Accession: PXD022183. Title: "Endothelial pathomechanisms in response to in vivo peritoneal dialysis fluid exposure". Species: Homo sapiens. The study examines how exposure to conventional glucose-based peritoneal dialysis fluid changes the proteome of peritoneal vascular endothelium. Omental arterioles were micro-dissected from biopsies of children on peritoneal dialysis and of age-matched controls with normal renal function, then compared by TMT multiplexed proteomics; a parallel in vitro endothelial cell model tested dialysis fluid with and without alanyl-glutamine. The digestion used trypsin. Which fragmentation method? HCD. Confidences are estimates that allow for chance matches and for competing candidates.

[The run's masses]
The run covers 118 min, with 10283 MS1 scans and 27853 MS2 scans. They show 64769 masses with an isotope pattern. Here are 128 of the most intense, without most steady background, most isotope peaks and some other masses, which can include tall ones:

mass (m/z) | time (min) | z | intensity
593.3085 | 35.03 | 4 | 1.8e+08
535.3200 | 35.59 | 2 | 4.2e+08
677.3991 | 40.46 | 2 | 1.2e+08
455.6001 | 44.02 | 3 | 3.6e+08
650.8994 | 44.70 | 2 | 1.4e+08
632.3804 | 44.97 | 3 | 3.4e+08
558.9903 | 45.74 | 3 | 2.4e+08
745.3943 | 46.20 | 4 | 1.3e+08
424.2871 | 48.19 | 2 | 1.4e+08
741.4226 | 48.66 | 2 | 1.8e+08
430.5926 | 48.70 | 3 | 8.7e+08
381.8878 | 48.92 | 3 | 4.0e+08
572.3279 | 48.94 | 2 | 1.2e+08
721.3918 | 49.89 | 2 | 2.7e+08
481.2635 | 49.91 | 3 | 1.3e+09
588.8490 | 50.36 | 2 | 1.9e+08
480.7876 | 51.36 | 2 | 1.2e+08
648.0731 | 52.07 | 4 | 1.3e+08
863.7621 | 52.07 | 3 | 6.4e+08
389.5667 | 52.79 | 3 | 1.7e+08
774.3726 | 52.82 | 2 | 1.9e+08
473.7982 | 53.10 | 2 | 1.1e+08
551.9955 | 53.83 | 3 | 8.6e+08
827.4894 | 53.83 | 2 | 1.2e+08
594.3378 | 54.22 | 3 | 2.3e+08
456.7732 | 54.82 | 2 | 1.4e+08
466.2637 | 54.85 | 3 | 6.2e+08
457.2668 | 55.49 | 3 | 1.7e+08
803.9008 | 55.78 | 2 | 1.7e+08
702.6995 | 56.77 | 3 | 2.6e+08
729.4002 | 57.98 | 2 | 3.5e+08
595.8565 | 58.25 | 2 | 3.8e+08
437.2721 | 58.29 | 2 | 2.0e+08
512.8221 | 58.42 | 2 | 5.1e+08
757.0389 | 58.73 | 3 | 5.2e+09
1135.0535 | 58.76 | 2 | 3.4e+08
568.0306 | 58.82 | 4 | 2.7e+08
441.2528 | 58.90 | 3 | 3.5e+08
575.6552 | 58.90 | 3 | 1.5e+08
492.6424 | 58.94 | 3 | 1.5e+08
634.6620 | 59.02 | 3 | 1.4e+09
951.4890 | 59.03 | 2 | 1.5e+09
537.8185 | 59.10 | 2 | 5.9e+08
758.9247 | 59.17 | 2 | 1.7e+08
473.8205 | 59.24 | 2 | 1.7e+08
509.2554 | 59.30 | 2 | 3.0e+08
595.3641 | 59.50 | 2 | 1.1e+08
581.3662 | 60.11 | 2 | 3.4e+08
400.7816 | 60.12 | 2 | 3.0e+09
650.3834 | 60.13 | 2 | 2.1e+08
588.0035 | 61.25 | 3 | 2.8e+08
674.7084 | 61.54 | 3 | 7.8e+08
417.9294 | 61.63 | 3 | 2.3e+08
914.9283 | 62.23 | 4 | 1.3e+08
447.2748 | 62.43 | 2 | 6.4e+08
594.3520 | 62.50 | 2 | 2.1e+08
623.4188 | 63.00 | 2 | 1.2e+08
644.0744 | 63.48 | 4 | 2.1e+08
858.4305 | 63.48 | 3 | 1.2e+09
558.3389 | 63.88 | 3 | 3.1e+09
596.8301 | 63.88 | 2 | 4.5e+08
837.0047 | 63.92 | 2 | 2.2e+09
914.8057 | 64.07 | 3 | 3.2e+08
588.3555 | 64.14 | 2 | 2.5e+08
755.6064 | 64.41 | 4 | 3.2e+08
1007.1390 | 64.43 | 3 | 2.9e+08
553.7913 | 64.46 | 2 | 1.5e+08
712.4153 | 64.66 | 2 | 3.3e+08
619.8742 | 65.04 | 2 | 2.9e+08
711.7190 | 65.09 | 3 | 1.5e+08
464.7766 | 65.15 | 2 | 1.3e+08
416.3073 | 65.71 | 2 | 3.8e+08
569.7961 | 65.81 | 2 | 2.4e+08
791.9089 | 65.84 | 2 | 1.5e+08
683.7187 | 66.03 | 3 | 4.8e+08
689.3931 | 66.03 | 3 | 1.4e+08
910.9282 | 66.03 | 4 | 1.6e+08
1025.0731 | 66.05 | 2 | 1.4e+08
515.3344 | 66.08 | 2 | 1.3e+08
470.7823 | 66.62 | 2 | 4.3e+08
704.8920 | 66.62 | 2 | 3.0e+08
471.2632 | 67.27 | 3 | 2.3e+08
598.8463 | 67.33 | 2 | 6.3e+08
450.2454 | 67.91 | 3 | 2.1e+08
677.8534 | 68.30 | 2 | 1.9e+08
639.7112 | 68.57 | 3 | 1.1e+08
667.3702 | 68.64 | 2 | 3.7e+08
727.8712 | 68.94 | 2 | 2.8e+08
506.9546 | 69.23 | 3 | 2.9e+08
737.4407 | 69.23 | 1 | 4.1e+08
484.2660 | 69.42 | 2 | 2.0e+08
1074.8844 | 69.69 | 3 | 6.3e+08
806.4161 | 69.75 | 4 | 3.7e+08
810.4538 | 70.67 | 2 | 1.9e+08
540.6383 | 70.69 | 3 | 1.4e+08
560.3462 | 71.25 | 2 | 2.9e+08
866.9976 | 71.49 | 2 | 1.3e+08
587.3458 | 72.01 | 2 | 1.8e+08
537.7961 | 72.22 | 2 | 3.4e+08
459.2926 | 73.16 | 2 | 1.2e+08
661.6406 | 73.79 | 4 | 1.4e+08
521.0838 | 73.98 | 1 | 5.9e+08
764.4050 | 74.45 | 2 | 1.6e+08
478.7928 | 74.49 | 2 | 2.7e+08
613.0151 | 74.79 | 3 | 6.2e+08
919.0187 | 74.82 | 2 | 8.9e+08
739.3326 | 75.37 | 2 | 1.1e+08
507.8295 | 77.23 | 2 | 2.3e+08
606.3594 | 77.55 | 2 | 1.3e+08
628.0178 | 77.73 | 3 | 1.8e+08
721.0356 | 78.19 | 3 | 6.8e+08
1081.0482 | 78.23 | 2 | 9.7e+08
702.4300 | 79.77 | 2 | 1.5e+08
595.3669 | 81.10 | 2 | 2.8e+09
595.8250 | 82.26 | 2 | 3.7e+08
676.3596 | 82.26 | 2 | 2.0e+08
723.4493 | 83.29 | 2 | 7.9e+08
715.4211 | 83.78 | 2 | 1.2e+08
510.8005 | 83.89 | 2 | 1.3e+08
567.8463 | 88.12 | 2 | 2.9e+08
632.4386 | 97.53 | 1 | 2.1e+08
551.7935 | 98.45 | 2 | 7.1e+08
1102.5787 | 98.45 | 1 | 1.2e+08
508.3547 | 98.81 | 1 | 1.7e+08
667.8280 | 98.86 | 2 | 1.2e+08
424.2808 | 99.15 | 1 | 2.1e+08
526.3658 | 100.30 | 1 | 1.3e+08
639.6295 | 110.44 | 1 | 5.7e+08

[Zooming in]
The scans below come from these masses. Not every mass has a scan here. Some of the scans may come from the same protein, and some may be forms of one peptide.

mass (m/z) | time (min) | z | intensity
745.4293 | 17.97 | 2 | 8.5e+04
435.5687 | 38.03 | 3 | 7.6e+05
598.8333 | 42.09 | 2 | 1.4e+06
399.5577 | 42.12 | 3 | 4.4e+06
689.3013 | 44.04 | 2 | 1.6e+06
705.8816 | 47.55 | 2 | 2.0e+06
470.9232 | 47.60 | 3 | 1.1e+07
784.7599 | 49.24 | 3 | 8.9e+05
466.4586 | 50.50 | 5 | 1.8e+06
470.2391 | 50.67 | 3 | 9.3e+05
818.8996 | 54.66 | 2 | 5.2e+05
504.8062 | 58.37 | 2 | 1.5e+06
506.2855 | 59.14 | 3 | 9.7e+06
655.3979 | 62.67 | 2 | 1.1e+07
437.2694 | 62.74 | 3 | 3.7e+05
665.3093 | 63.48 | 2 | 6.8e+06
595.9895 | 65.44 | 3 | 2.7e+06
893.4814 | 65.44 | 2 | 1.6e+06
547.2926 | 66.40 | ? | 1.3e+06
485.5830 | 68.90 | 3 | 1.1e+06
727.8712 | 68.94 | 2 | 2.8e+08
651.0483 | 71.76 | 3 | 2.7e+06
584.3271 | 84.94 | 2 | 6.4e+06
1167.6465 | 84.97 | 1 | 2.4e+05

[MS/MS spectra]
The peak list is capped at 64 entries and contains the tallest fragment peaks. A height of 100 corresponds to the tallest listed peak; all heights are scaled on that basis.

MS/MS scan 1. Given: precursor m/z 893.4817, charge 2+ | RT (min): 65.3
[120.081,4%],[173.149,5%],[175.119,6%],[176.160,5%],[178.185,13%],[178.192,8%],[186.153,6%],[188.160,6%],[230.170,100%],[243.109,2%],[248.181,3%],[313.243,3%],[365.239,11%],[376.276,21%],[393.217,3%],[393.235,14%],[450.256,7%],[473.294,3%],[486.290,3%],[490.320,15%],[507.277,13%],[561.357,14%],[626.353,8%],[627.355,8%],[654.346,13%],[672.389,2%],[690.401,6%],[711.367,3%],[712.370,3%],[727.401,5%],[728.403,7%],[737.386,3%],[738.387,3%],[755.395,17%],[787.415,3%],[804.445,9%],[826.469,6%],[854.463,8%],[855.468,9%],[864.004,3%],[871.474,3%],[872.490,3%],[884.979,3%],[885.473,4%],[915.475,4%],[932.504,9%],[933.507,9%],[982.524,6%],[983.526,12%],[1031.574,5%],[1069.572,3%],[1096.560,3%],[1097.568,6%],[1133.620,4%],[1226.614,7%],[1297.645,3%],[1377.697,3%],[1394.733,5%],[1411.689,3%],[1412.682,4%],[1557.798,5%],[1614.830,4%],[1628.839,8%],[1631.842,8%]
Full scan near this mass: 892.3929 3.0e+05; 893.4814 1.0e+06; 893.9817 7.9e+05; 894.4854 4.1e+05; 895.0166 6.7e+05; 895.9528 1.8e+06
Annotation: {"y1": 376.276, "y2": 490.320, "y3": 561.357, "y4": 690.401, "y5": 804.445, "y6": 932.504, "y7": 1031.574, "b1": 393.235, "b2": 450.256, "b3": 507.277, "b4": 654.346, "b5": 755.395, "b6": 854.463, "b7": 982.524, "b8": 1096.560, "y2-NH3": 473.294, "y4-H2O": 672.389, "y5-NH3": 787.415, "y6-NH3": 915.475, "b5-H2O": 737.386, "a1": 365.239, "a4": 626.353, "a5": 727.401, "a6": 826.469, "F immonium": 120.081, "cleaved tag": 230.170, "y6 isotope": 933.507}
Peptide matches:
  [+229.1629]-YGGFTVQNEANK[+229.1629] [0.99]

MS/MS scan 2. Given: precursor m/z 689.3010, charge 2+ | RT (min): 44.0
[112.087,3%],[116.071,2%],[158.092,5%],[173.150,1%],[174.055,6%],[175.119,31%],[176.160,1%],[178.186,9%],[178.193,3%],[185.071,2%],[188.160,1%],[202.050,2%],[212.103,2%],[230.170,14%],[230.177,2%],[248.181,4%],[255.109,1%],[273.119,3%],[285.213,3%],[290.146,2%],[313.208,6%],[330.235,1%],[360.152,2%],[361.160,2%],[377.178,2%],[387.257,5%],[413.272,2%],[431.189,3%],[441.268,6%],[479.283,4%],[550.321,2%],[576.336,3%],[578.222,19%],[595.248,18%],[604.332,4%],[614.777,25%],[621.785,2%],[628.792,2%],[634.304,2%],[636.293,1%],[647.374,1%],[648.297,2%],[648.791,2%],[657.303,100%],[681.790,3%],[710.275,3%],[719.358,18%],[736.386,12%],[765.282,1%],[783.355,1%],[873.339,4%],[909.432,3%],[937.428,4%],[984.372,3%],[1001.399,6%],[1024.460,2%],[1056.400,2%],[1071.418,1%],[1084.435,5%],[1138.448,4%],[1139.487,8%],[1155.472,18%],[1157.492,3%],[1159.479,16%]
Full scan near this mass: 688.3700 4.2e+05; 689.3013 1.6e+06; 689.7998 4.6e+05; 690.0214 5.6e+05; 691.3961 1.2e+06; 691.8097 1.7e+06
Annotation: {"y1": 175.119, "y2": 290.146, "y3": 377.178, "y4": 595.248, "y5": 710.275, "y6": 873.339, "y7": 1001.399, "b4": 783.355, "y1-NH3": 158.092, "y2-NH3": 273.119, "y3-NH3": 360.152, "y4-NH3": 578.222, "y7-NH3": 984.372, "b2-CH4SO": 441.268, "b3-CH4SO": 604.332, "b4-CH4SO": 719.358, "b5-CH4SO": 937.428, "b6-CH4SO": 1024.460, "b7-CH4SO": 1139.487, "p-CH4SO²⁺": 657.303, "R-NH3 immonium": 112.087, "cleaved tag": 230.170}
Peptide matches:
  [+229.1629]-M[+15.9949]QYDW[+31.9898]SDR [0.90]

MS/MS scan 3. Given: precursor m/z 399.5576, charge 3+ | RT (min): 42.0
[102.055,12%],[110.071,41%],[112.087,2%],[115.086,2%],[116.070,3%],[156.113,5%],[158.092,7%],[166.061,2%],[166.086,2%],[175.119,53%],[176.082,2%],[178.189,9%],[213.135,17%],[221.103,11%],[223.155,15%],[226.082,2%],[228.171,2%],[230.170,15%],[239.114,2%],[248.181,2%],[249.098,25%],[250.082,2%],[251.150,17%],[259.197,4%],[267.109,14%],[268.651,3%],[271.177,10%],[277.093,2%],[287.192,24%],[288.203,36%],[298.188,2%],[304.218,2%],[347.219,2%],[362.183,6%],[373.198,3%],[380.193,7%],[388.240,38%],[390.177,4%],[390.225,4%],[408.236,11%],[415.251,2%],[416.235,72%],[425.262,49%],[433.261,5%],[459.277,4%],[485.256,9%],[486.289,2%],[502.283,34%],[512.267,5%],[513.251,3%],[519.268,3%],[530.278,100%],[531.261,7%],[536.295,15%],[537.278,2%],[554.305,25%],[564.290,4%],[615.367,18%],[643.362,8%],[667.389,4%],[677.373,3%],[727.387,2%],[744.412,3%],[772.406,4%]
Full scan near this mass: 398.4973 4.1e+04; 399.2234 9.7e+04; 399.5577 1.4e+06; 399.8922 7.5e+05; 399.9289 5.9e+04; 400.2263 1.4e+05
Annotation: {"y1": 175.119, "y2": 288.203, "y3": 425.262, "y3²⁺": 213.135, "y4": 554.305, "y5": 667.389, "b1": 287.192, "b2": 416.235, "b3": 530.278, "b4": 643.362, "b5": 772.406, "y1-NH3": 158.092, "y2-NH3": 271.177, "y3-NH3": 408.236, "y4-H2O": 536.295, "y4-NH3": 537.278, "y4-H2O²⁺": 268.651, "b3-H2O": 512.267, "b3-NH3": 513.251, "a1": 259.197, "a2": 388.240, "a3": 502.283, "a4": 615.367, "a5": 744.412, "internal HL-CO": 223.155, "internal EH-CO": 239.114, "internal EH-H2O": 249.098, "internal HL": 251.150, "internal EH": 267.109, "internal LEH-H2O": 362.183, "internal LEH": 380.193, "E immonium": 102.055, "H immonium": 110.071, "R-NH3 immonium": 112.087, "cleaved tag": 230.170}
Peptide matches:
  [+229.1629]-GENLEHLR [0.99]

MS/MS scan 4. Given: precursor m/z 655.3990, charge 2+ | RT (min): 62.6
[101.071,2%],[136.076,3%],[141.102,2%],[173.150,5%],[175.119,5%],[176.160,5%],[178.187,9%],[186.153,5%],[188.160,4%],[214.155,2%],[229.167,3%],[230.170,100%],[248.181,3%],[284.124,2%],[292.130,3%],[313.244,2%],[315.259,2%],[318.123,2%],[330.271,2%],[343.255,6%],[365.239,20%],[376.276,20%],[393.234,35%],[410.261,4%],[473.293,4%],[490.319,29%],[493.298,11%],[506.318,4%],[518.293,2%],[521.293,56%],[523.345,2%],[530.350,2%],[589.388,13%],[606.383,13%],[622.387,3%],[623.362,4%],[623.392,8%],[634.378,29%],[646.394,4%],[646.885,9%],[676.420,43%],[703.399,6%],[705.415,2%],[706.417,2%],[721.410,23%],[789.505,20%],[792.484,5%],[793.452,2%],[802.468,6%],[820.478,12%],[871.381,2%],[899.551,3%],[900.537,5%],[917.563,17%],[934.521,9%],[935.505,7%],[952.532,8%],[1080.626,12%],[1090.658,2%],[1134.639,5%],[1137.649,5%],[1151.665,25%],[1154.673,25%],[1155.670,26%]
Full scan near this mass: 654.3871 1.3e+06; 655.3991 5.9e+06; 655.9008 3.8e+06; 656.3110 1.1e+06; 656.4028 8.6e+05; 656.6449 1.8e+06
Annotation: {"y1": 376.276, "y2": 490.319, "y3": 589.388, "y4": 676.420, "y5": 789.505, "y6": 917.563, "b1": 393.234, "b2": 521.293, "b3": 634.378, "b4": 721.410, "b5": 820.478, "b6": 934.521, "y2-NH3": 473.293, "y6-H2O": 899.551, "y6-NH3": 900.537, "b4-H2O": 703.399, "b5-H2O": 802.468, "a1": 365.239, "a2": 493.298, "a3": 606.383, "a5": 792.484, "p-H2O²⁺": 646.394, "p-NH3²⁺": 646.885, "Q immonium": 101.071, "Y immonium": 136.076, "cleaved tag": 230.170}
Peptide matches:
  [+229.1629]-YQISVNK[+229.1629] [0.99]

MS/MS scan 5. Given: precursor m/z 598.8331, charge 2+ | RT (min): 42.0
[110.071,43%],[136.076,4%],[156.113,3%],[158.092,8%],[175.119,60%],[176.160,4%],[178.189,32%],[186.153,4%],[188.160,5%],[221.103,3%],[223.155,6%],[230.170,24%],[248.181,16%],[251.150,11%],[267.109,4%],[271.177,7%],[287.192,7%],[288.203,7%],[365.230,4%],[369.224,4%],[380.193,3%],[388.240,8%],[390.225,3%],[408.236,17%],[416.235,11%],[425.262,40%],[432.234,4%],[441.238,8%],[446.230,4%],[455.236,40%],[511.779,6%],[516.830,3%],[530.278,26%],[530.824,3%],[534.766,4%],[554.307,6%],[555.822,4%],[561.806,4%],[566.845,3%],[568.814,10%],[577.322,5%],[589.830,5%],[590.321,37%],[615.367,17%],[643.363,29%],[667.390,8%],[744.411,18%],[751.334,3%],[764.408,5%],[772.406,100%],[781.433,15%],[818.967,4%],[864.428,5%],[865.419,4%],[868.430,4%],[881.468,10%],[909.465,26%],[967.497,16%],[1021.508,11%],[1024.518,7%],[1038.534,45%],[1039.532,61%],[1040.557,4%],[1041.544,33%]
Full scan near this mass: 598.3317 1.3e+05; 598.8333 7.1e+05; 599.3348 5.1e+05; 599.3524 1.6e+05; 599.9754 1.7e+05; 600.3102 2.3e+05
The same neutral mass as scan 3, in a different charge state and at about the same time. Shared peaks include that scan's b3, b4, b5, y1, y2, y3, y4 and y5.
Annotation: {"y1": 175.119, "y2": 288.203, "y3": 425.262, "y4": 554.307, "y5": 667.390, "y6": 781.433, "b1": 287.192, "b2": 416.235, "b3": 530.278, "b4": 643.363, "b5": 772.406, "b6": 909.465, "b6²⁺": 455.236, "b7²⁺": 511.779, "y1-NH3": 158.092, "y2-NH3": 271.177, "y3-NH3": 408.236, "y6-NH3": 764.408, "b6-H2O²⁺": 446.230, "a2": 388.240, "a4": 615.367, "a5": 744.411, "a6": 881.468, "p-H2O²⁺": 589.830, "p-NH3²⁺": 590.321, "internal HL-CO": 223.155, "internal HL": 251.150, "internal EH": 267.109, "internal LEH": 380.193, "H immonium": 110.071, "cleaved tag": 230.170}
Peptide matches:
  [+229.1629]-GENLEHLR [0.99]

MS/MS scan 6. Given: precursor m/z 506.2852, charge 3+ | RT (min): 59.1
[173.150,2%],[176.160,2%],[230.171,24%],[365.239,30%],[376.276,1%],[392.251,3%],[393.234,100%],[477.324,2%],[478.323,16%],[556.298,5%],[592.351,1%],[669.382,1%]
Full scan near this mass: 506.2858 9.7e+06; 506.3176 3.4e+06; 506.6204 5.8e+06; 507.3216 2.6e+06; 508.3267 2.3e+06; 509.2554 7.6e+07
Annotation: {"y1": 376.276, "y2": 477.324, "y3": 592.351, "b1": 393.234, "b2": 556.298, "b3": 669.382, "a1": 365.239, "cleaved tag": 230.171}
Peptide matches:
  [+229.1629]-YYIQQDTK[+229.1629] [0.99]

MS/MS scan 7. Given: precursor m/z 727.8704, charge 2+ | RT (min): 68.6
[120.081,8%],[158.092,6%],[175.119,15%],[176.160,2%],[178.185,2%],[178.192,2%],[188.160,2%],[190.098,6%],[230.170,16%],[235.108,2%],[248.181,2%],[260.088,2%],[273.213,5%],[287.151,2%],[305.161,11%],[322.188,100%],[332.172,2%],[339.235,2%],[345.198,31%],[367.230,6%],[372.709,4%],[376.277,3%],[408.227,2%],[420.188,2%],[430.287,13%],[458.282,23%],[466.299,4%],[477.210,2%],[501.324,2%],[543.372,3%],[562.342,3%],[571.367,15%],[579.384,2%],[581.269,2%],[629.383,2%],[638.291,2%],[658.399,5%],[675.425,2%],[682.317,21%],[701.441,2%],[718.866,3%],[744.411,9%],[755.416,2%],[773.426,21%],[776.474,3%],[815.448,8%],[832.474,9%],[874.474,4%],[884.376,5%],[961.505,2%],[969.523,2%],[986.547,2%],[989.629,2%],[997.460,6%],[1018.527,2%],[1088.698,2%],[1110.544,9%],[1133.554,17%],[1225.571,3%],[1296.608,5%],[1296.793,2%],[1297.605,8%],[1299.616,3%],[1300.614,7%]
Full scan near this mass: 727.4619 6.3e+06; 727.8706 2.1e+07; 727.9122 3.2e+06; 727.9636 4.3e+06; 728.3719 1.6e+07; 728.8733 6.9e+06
Annotation: {"y1": 175.119, "y2": 322.188, "y5": 581.269, "y6": 682.317, "y8": 884.376, "y9": 997.460, "y10": 1110.544, "b1": 345.198, "b2": 458.282, "b3": 571.367, "b4": 658.399, "b5": 773.426, "b6": 874.474, "b7": 961.505, "b8": 1018.527, "b9": 1133.554, "y1-NH3": 158.092, "y2-NH3": 305.161, "y3-NH3": 420.188, "y4-NH3": 477.210, "b5-H2O": 755.416, "a2": 430.287, "a3": 543.372, "p-H2O²⁺": 718.866, "internal SGD": 260.088, "F immonium": 120.081, "cleaved tag": 230.170}
Peptide matches:
  [+229.1629]-DIISDTSGDFR [0.99]
Probable co-eluting peptide: [+229.1629]-HVLVTLGEK[+229.1629] (2+), giving y1 376.277, b2 466.299, y3 562.342, b3 579.384, y4 675.425, y5 776.474

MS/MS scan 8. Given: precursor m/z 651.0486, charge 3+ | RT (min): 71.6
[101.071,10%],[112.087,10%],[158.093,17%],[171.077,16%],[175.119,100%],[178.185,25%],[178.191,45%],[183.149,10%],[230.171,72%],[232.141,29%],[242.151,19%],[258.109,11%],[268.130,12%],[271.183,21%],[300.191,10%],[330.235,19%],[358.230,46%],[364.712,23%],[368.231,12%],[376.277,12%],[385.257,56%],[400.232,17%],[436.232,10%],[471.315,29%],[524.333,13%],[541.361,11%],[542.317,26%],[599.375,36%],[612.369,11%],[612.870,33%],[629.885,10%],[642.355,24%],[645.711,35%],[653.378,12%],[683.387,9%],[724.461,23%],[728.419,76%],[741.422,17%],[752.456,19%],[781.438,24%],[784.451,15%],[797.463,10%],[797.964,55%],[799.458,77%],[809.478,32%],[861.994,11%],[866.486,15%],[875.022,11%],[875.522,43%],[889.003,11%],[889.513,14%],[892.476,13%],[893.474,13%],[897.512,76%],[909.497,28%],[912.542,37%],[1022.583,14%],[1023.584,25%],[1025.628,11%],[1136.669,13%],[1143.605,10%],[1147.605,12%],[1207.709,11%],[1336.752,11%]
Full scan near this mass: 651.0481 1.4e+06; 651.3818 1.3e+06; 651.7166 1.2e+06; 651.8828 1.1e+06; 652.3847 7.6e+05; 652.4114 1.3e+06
Annotation: {"y1": 175.119, "y3": 385.257, "y4": 541.361, "y4²⁺": 271.183, "y10²⁺": 612.369, "y13²⁺": 797.463, "b1": 358.230, "b2": 471.315, "b3": 599.375, "b4": 728.419, "b5": 799.458, "b6": 912.542, "b7": 1025.628, "y1-NH3": 158.093, "y3-NH3": 368.231, "y4-NH3": 524.333, "y5-NH3": 653.378, "y7-NH3": 909.497, "y8-NH3": 1022.583, "b5-H2O": 781.438, "b8-NH3": 1136.669, "a1": 330.235, "internal LQ": 242.151, "internal QE": 258.109, "Q immonium": 101.071, "R-NH3 immonium": 112.087, "cleaved tag": 230.171}
Peptide matches:
  [+229.1629]-QLQEALLQQERPIR [0.99]

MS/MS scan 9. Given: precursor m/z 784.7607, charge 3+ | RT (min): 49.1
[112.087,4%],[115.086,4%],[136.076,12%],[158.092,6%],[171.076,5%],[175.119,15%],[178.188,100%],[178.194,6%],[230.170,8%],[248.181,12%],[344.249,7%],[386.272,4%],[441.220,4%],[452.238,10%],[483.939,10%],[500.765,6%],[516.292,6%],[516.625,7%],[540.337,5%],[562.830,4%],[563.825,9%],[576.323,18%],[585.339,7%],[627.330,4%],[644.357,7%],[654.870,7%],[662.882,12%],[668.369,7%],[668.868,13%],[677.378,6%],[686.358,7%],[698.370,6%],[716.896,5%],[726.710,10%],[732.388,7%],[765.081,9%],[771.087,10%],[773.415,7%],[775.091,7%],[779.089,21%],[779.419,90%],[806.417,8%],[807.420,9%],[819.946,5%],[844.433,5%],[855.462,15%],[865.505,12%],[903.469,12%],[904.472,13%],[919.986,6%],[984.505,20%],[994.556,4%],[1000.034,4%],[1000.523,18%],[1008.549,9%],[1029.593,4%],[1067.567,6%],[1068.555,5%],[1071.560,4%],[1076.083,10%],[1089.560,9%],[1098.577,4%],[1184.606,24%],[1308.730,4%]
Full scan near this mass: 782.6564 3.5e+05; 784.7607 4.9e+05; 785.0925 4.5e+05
Annotation: {"y1": 175.119, "y8": 806.417, "y9": 903.469, "y9²⁺": 452.238, "y10": 1000.523, "y10²⁺": 500.765, "y11": 1071.560, "y12": 1184.606, "b1": 386.272, "b3": 644.357, "y1-NH3": 158.092, "b3-NH3": 627.330, "b4-NH3": 698.370, "b7-H2O": 994.556, "b8-NH3²⁺": 576.323, "b10-NH3²⁺": 668.369, "b11-NH3²⁺": 716.896, "p-NH3³⁺": 779.089, "R-NH3 immonium": 112.087, "Y immonium": 136.076, "cleaved tag": 230.170, "y9 isotope": 904.472}
Peptide matches:
  [+229.1629]-REEAPSLRP[+15.9949]APPPISGGGYR [0.40]

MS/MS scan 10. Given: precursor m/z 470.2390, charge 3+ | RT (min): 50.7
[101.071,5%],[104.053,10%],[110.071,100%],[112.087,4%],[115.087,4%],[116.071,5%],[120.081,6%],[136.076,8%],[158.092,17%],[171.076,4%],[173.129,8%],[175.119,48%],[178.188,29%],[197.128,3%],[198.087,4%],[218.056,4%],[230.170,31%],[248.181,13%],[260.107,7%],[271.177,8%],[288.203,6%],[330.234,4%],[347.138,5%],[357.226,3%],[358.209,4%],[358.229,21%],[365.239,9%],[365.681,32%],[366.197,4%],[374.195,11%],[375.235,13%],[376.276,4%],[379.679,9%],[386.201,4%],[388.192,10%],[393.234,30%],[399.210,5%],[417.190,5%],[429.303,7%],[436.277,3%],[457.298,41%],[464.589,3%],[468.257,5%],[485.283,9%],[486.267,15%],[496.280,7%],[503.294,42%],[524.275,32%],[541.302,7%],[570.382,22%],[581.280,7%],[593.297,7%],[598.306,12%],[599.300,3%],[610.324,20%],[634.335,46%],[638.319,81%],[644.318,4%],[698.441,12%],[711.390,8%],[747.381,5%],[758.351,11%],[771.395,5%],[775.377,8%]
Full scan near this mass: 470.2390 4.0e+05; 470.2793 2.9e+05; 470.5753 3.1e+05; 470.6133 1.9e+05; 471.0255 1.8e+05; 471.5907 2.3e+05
Annotation: {"y1": 175.119, "y2": 288.203, "y3": 375.235, "y4": 503.294, "y5": 634.335, "y6": 771.395, "y6²⁺": 386.201, "b1": 393.234, "b2": 524.275, "b3": 638.319, "b4": 775.377, "b4²⁺": 388.192, "y1-NH3": 158.092, "y2-NH3": 271.177, "y3-H2O": 357.226, "y3-NH3": 358.209, "y4-H2O": 485.283, "y4-NH3": 486.267, "b4-NH3": 758.351, "b4-NH3²⁺": 379.679, "a1": 365.239, "a2": 496.280, "a3": 610.324, "a4": 747.381, "internal MQ": 260.107, "internal MQS": 347.138, "Q immonium": 101.071, "M immonium": 104.053, "H immonium": 110.071, "R-NH3 immonium": 112.087, "Y immonium": 136.076, "cleaved tag": 230.170}
Peptide matches:
  [+229.1629]-YMNHMQSLR [0.99]

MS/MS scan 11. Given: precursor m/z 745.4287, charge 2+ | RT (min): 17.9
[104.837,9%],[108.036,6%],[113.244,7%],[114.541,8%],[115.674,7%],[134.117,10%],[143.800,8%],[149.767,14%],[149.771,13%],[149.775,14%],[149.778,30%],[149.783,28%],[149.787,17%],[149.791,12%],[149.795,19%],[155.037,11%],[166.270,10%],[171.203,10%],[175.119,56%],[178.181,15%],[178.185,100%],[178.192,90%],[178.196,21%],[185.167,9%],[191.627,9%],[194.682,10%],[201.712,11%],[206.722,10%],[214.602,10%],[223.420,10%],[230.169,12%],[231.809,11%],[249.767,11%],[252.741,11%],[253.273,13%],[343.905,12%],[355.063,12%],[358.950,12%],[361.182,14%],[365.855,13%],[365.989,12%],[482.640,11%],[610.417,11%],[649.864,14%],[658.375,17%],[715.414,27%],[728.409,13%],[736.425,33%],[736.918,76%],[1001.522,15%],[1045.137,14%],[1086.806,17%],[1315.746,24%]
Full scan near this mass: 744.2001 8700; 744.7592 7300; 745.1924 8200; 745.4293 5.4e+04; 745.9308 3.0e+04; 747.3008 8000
Annotation: no assignments
Peptide matches: not identified

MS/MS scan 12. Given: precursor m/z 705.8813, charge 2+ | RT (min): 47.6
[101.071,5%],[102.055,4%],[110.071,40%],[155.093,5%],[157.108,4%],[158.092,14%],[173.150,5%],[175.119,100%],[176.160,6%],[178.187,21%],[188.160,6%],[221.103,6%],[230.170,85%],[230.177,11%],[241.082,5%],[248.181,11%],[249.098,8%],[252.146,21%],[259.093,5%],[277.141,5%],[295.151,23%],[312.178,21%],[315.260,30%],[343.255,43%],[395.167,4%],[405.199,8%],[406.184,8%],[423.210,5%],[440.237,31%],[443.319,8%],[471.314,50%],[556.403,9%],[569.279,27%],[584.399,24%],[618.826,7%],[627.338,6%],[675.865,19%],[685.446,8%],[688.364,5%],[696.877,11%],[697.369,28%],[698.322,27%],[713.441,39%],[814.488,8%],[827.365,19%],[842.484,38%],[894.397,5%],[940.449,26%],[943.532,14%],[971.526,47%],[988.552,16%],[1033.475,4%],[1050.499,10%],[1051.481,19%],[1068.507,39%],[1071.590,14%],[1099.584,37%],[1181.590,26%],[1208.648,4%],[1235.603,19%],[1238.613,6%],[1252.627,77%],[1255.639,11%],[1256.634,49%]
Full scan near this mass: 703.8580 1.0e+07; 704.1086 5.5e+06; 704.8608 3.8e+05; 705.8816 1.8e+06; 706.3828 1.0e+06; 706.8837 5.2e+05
Annotation: {"y1": 175.119, "y2": 312.178, "y3": 440.237, "y4": 569.279, "y5": 698.322, "y6": 827.365, "y7": 940.449, "y8": 1068.507, "b1": 343.255, "b2": 471.314, "b3": 584.399, "b4": 713.441, "b5": 842.484, "b6": 971.526, "b7": 1099.584, "b8²⁺": 618.826, "y1-H2O": 157.108, "y1-NH3": 158.092, "y2-NH3": 295.151, "y3-NH3": 423.210, "y8-H2O": 1050.499, "y8-NH3": 1051.481, "a1": 315.260, "a2": 443.319, "a3": 556.403, "a4": 685.446, "a5": 814.488, "a6": 943.532, "a7": 1071.590, "p-H2O²⁺": 696.877, "p-NH3²⁺": 697.369, "internal EE-H2O": 241.082, "internal EE": 259.093, "internal EQH": 395.167, "Q immonium": 101.071, "E immonium": 102.055, "H immonium": 110.071, "cleaved tag": 230.170}
Peptide matches:
  [+229.1629]-LQLEEEQHR [0.99]

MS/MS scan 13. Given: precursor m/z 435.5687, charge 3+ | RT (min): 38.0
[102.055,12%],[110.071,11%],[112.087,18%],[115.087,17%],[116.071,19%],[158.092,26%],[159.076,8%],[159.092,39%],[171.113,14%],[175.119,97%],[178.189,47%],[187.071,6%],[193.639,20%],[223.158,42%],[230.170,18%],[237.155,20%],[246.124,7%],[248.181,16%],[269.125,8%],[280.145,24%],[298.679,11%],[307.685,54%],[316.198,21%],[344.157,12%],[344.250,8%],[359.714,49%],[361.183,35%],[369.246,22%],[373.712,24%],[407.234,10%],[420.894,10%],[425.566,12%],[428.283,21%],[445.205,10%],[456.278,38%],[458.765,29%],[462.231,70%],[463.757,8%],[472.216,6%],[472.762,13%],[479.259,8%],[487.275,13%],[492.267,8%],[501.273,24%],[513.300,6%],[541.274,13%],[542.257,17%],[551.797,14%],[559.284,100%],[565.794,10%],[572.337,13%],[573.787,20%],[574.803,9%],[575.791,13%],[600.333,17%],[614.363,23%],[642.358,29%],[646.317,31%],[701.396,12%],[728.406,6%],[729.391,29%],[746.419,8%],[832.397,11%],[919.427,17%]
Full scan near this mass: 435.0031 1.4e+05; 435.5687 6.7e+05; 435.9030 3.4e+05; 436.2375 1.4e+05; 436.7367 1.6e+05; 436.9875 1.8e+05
Annotation: {"y1": 175.119, "y3": 361.183, "y4": 462.231, "y5": 559.284, "y5²⁺": 280.145, "y6": 646.317, "y7": 832.397, "y8": 919.427, "b1²⁺": 193.639, "b2²⁺": 237.155, "b4": 746.419, "b4²⁺": 373.712, "b6²⁺": 472.762, "b7²⁺": 501.273, "b8²⁺": 565.794, "y1-NH3": 158.092, "y3-NH3": 344.157, "y4-NH3": 445.205, "y5-H2O": 541.274, "y5-NH3": 542.257, "b2-NH3": 456.278, "b3-NH3": 642.358, "b4-H2O": 728.406, "b4-NH3": 729.391, "b6-H2O²⁺": 463.757, "b7-H2O²⁺": 492.267, "internal TG": 159.076, "internal GE": 187.071, "internal WSPT": 472.216, "E immonium": 102.055, "R-NH3 immonium": 112.087, "W immonium": 159.092, "cleaved tag": 230.170}
Peptide matches:
  [+229.1629]-RSWSPTGER [0.99]

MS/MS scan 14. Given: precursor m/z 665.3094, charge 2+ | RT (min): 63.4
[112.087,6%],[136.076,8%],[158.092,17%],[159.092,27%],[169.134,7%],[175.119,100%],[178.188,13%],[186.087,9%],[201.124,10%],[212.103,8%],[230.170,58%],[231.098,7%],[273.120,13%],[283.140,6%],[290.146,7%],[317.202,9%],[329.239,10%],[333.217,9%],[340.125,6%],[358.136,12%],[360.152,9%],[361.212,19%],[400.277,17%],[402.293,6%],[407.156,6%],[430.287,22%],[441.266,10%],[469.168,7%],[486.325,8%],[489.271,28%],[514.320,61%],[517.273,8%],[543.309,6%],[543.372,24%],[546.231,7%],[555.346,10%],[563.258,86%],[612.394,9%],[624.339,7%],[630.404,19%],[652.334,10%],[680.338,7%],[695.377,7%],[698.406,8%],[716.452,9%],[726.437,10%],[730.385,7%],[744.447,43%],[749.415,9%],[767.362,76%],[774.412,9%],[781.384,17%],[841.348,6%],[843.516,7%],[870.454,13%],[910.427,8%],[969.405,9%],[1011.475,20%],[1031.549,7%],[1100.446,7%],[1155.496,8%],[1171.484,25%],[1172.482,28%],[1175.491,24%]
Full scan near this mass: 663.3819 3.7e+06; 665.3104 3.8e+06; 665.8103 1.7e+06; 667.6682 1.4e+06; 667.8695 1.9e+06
Annotation: {"y1": 175.119, "y2": 290.146, "y4": 563.258, "y6": 841.348, "y7": 969.405, "b1": 361.212, "b2": 489.271, "b3": 652.334, "b4": 767.362, "b7": 1155.496, "y1-NH3": 158.092, "y2-NH3": 273.120, "y3-NH3": 360.152, "y4-NH3": 546.231, "a1": 333.217, "a3": 624.339, "internal QYD": 407.156, "R-NH3 immonium": 112.087, "Y immonium": 136.076, "W immonium": 159.092, "cleaved tag": 230.170}
Peptide matches:
  [+229.1629]-MQYDWSDR [0.99]

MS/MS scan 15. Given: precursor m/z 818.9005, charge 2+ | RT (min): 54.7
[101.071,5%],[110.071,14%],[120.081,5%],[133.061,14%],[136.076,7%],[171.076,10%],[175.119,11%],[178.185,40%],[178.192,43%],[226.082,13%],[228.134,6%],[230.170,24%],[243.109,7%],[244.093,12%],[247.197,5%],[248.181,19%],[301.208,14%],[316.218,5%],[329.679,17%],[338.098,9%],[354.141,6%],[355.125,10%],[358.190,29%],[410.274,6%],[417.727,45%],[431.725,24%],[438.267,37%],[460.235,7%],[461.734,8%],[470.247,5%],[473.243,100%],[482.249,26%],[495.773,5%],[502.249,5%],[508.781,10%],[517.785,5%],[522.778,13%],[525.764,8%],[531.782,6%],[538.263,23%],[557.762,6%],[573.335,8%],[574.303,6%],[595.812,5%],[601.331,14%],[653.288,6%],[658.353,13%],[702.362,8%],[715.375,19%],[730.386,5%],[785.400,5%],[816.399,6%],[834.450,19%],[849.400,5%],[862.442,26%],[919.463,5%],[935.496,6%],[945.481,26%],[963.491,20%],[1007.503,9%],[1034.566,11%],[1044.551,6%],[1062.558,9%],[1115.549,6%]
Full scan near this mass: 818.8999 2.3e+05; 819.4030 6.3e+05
Annotation: {"y1": 133.061, "b1": 301.208, "b2": 438.267, "b3": 601.331, "b4": 658.353, "b5": 715.375, "b6": 862.442, "b6²⁺": 431.725, "b7": 963.491, "b7²⁺": 482.249, "b8": 1062.558, "b8²⁺": 531.782, "b9²⁺": 595.812, "b7-H2O": 945.481, "b7-H2O²⁺": 473.243, "b8-H2O": 1044.551, "b8-H2O²⁺": 522.778, "a2": 410.274, "a3": 573.335, "a6": 834.450, "a7": 935.496, "a8": 1034.566, "internal NE-H2O": 226.082, "internal VQ": 228.134, "internal QN": 243.109, "internal NE": 244.093, "Q immonium": 101.071, "H immonium": 110.071, "F immonium": 120.081, "Y immonium": 136.076, "cleaved tag": 230.170}
Peptide matches:
  [+229.1629]-AHYGGFTVQNEAN [0.98]

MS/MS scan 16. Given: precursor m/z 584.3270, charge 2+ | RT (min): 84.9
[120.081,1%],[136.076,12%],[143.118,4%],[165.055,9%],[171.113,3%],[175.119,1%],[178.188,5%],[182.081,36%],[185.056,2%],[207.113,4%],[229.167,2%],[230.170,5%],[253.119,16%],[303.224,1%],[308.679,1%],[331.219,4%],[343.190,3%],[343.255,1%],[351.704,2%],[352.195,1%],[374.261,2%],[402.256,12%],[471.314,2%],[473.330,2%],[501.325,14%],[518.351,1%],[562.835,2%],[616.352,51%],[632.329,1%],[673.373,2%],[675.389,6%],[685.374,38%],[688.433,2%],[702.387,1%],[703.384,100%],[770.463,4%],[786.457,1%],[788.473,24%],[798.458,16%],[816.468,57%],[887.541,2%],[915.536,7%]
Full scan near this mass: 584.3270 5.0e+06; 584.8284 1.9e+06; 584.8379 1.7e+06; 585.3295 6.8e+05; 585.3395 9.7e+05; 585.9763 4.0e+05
Annotation: {"y1": 182.081, "y2": 253.119, "b1": 331.219, "b2": 402.256, "b3": 501.325, "b4": 616.352, "b5": 703.384, "b6": 816.468, "b7": 915.536, "b5-H2O": 685.374, "b6-H2O": 798.458, "a1": 303.224, "a2": 374.261, "a3": 473.330, "a5": 675.389, "a6": 788.473, "a7": 887.541, "internal AV-CO": 143.118, "internal AV": 171.113, "Y immonium": 136.076, "cleaved tag": 230.170}
Peptide matches:
  [+229.1629]-TAVDSLVAY [0.99]

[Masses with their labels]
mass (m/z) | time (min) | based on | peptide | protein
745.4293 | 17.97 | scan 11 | unknown | -
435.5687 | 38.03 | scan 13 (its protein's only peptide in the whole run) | [+229.1629]-RSWSPTGER | CD34 (rests on one peptide)
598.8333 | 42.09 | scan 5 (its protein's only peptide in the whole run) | [+229.1629]-GENLEHLR | VAMP8 (rests on one peptide)
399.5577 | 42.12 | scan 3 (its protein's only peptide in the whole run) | [+229.1629]-GENLEHLR | VAMP8 (rests on one peptide)
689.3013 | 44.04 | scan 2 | [+229.1629]-M[+15.9949]QYDW[+31.9898]SDR | PPL
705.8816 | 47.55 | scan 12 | [+229.1629]-LQLEEEQHR | PPL
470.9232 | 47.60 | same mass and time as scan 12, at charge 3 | [+229.1629]-LQLEEEQHR | PPL
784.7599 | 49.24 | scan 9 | [+229.1629]-REEAPSLRP[+15.9949]APPPISGGGYR (only a guess) | FGB, if the peptide is right
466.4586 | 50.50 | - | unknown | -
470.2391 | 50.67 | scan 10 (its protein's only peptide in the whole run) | [+229.1629]-YMNHMQSLR | ARIH1 (rests on one peptide)
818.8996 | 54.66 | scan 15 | [+229.1629]-AHYGGFTVQNEAN | FGB
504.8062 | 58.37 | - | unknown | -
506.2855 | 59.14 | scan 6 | [+229.1629]-YYIQQDTK[+229.1629] | ANXA2 (or a close relative)
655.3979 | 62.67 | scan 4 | [+229.1629]-YQISVNK[+229.1629] | FGB
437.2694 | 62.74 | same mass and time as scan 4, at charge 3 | [+229.1629]-YQISVNK[+229.1629] | FGB
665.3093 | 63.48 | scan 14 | [+229.1629]-MQYDWSDR | PPL
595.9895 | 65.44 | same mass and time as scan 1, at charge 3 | [+229.1629]-YGGFTVQNEANK[+229.1629] | FGB
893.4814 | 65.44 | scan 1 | [+229.1629]-YGGFTVQNEANK[+229.1629] | FGB
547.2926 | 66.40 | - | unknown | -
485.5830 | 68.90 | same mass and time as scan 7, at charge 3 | [+229.1629]-DIISDTSGDFR | ANXA2 (or a close relative)
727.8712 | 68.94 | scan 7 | [+229.1629]-DIISDTSGDFR | ANXA2 (or a close relative)
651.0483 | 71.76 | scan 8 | [+229.1629]-QLQEALLQQERPIR | FGB
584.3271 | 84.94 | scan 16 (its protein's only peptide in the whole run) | [+229.1629]-TAVDSLVAY | CKAP4 (rests on one peptide)
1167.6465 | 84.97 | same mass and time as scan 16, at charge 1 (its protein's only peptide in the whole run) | [+229.1629]-TAVDSLVAY | CKAP4 (rests on one peptide)

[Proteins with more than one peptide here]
- Scans 1, 4, 8 and 15: 4 peptides of Fibrinogen beta chain (FGB, P02675). These scans cover residues 111-124 and 354-374 of its 491 residues. Scan 9 may belong here too.
- Scans 2, 12 and 14: 2 peptides of Periplakin (PPL, O60437). These scans cover residues 237-244 and 1464-1472 of its 1756 residues.
- Scans 6 and 7: 2 peptides of Annexin A2 (ANXA2, P07355). These scans cover residues 158-168 and 317-324 of its 339 residues. Each could also come from a close relative.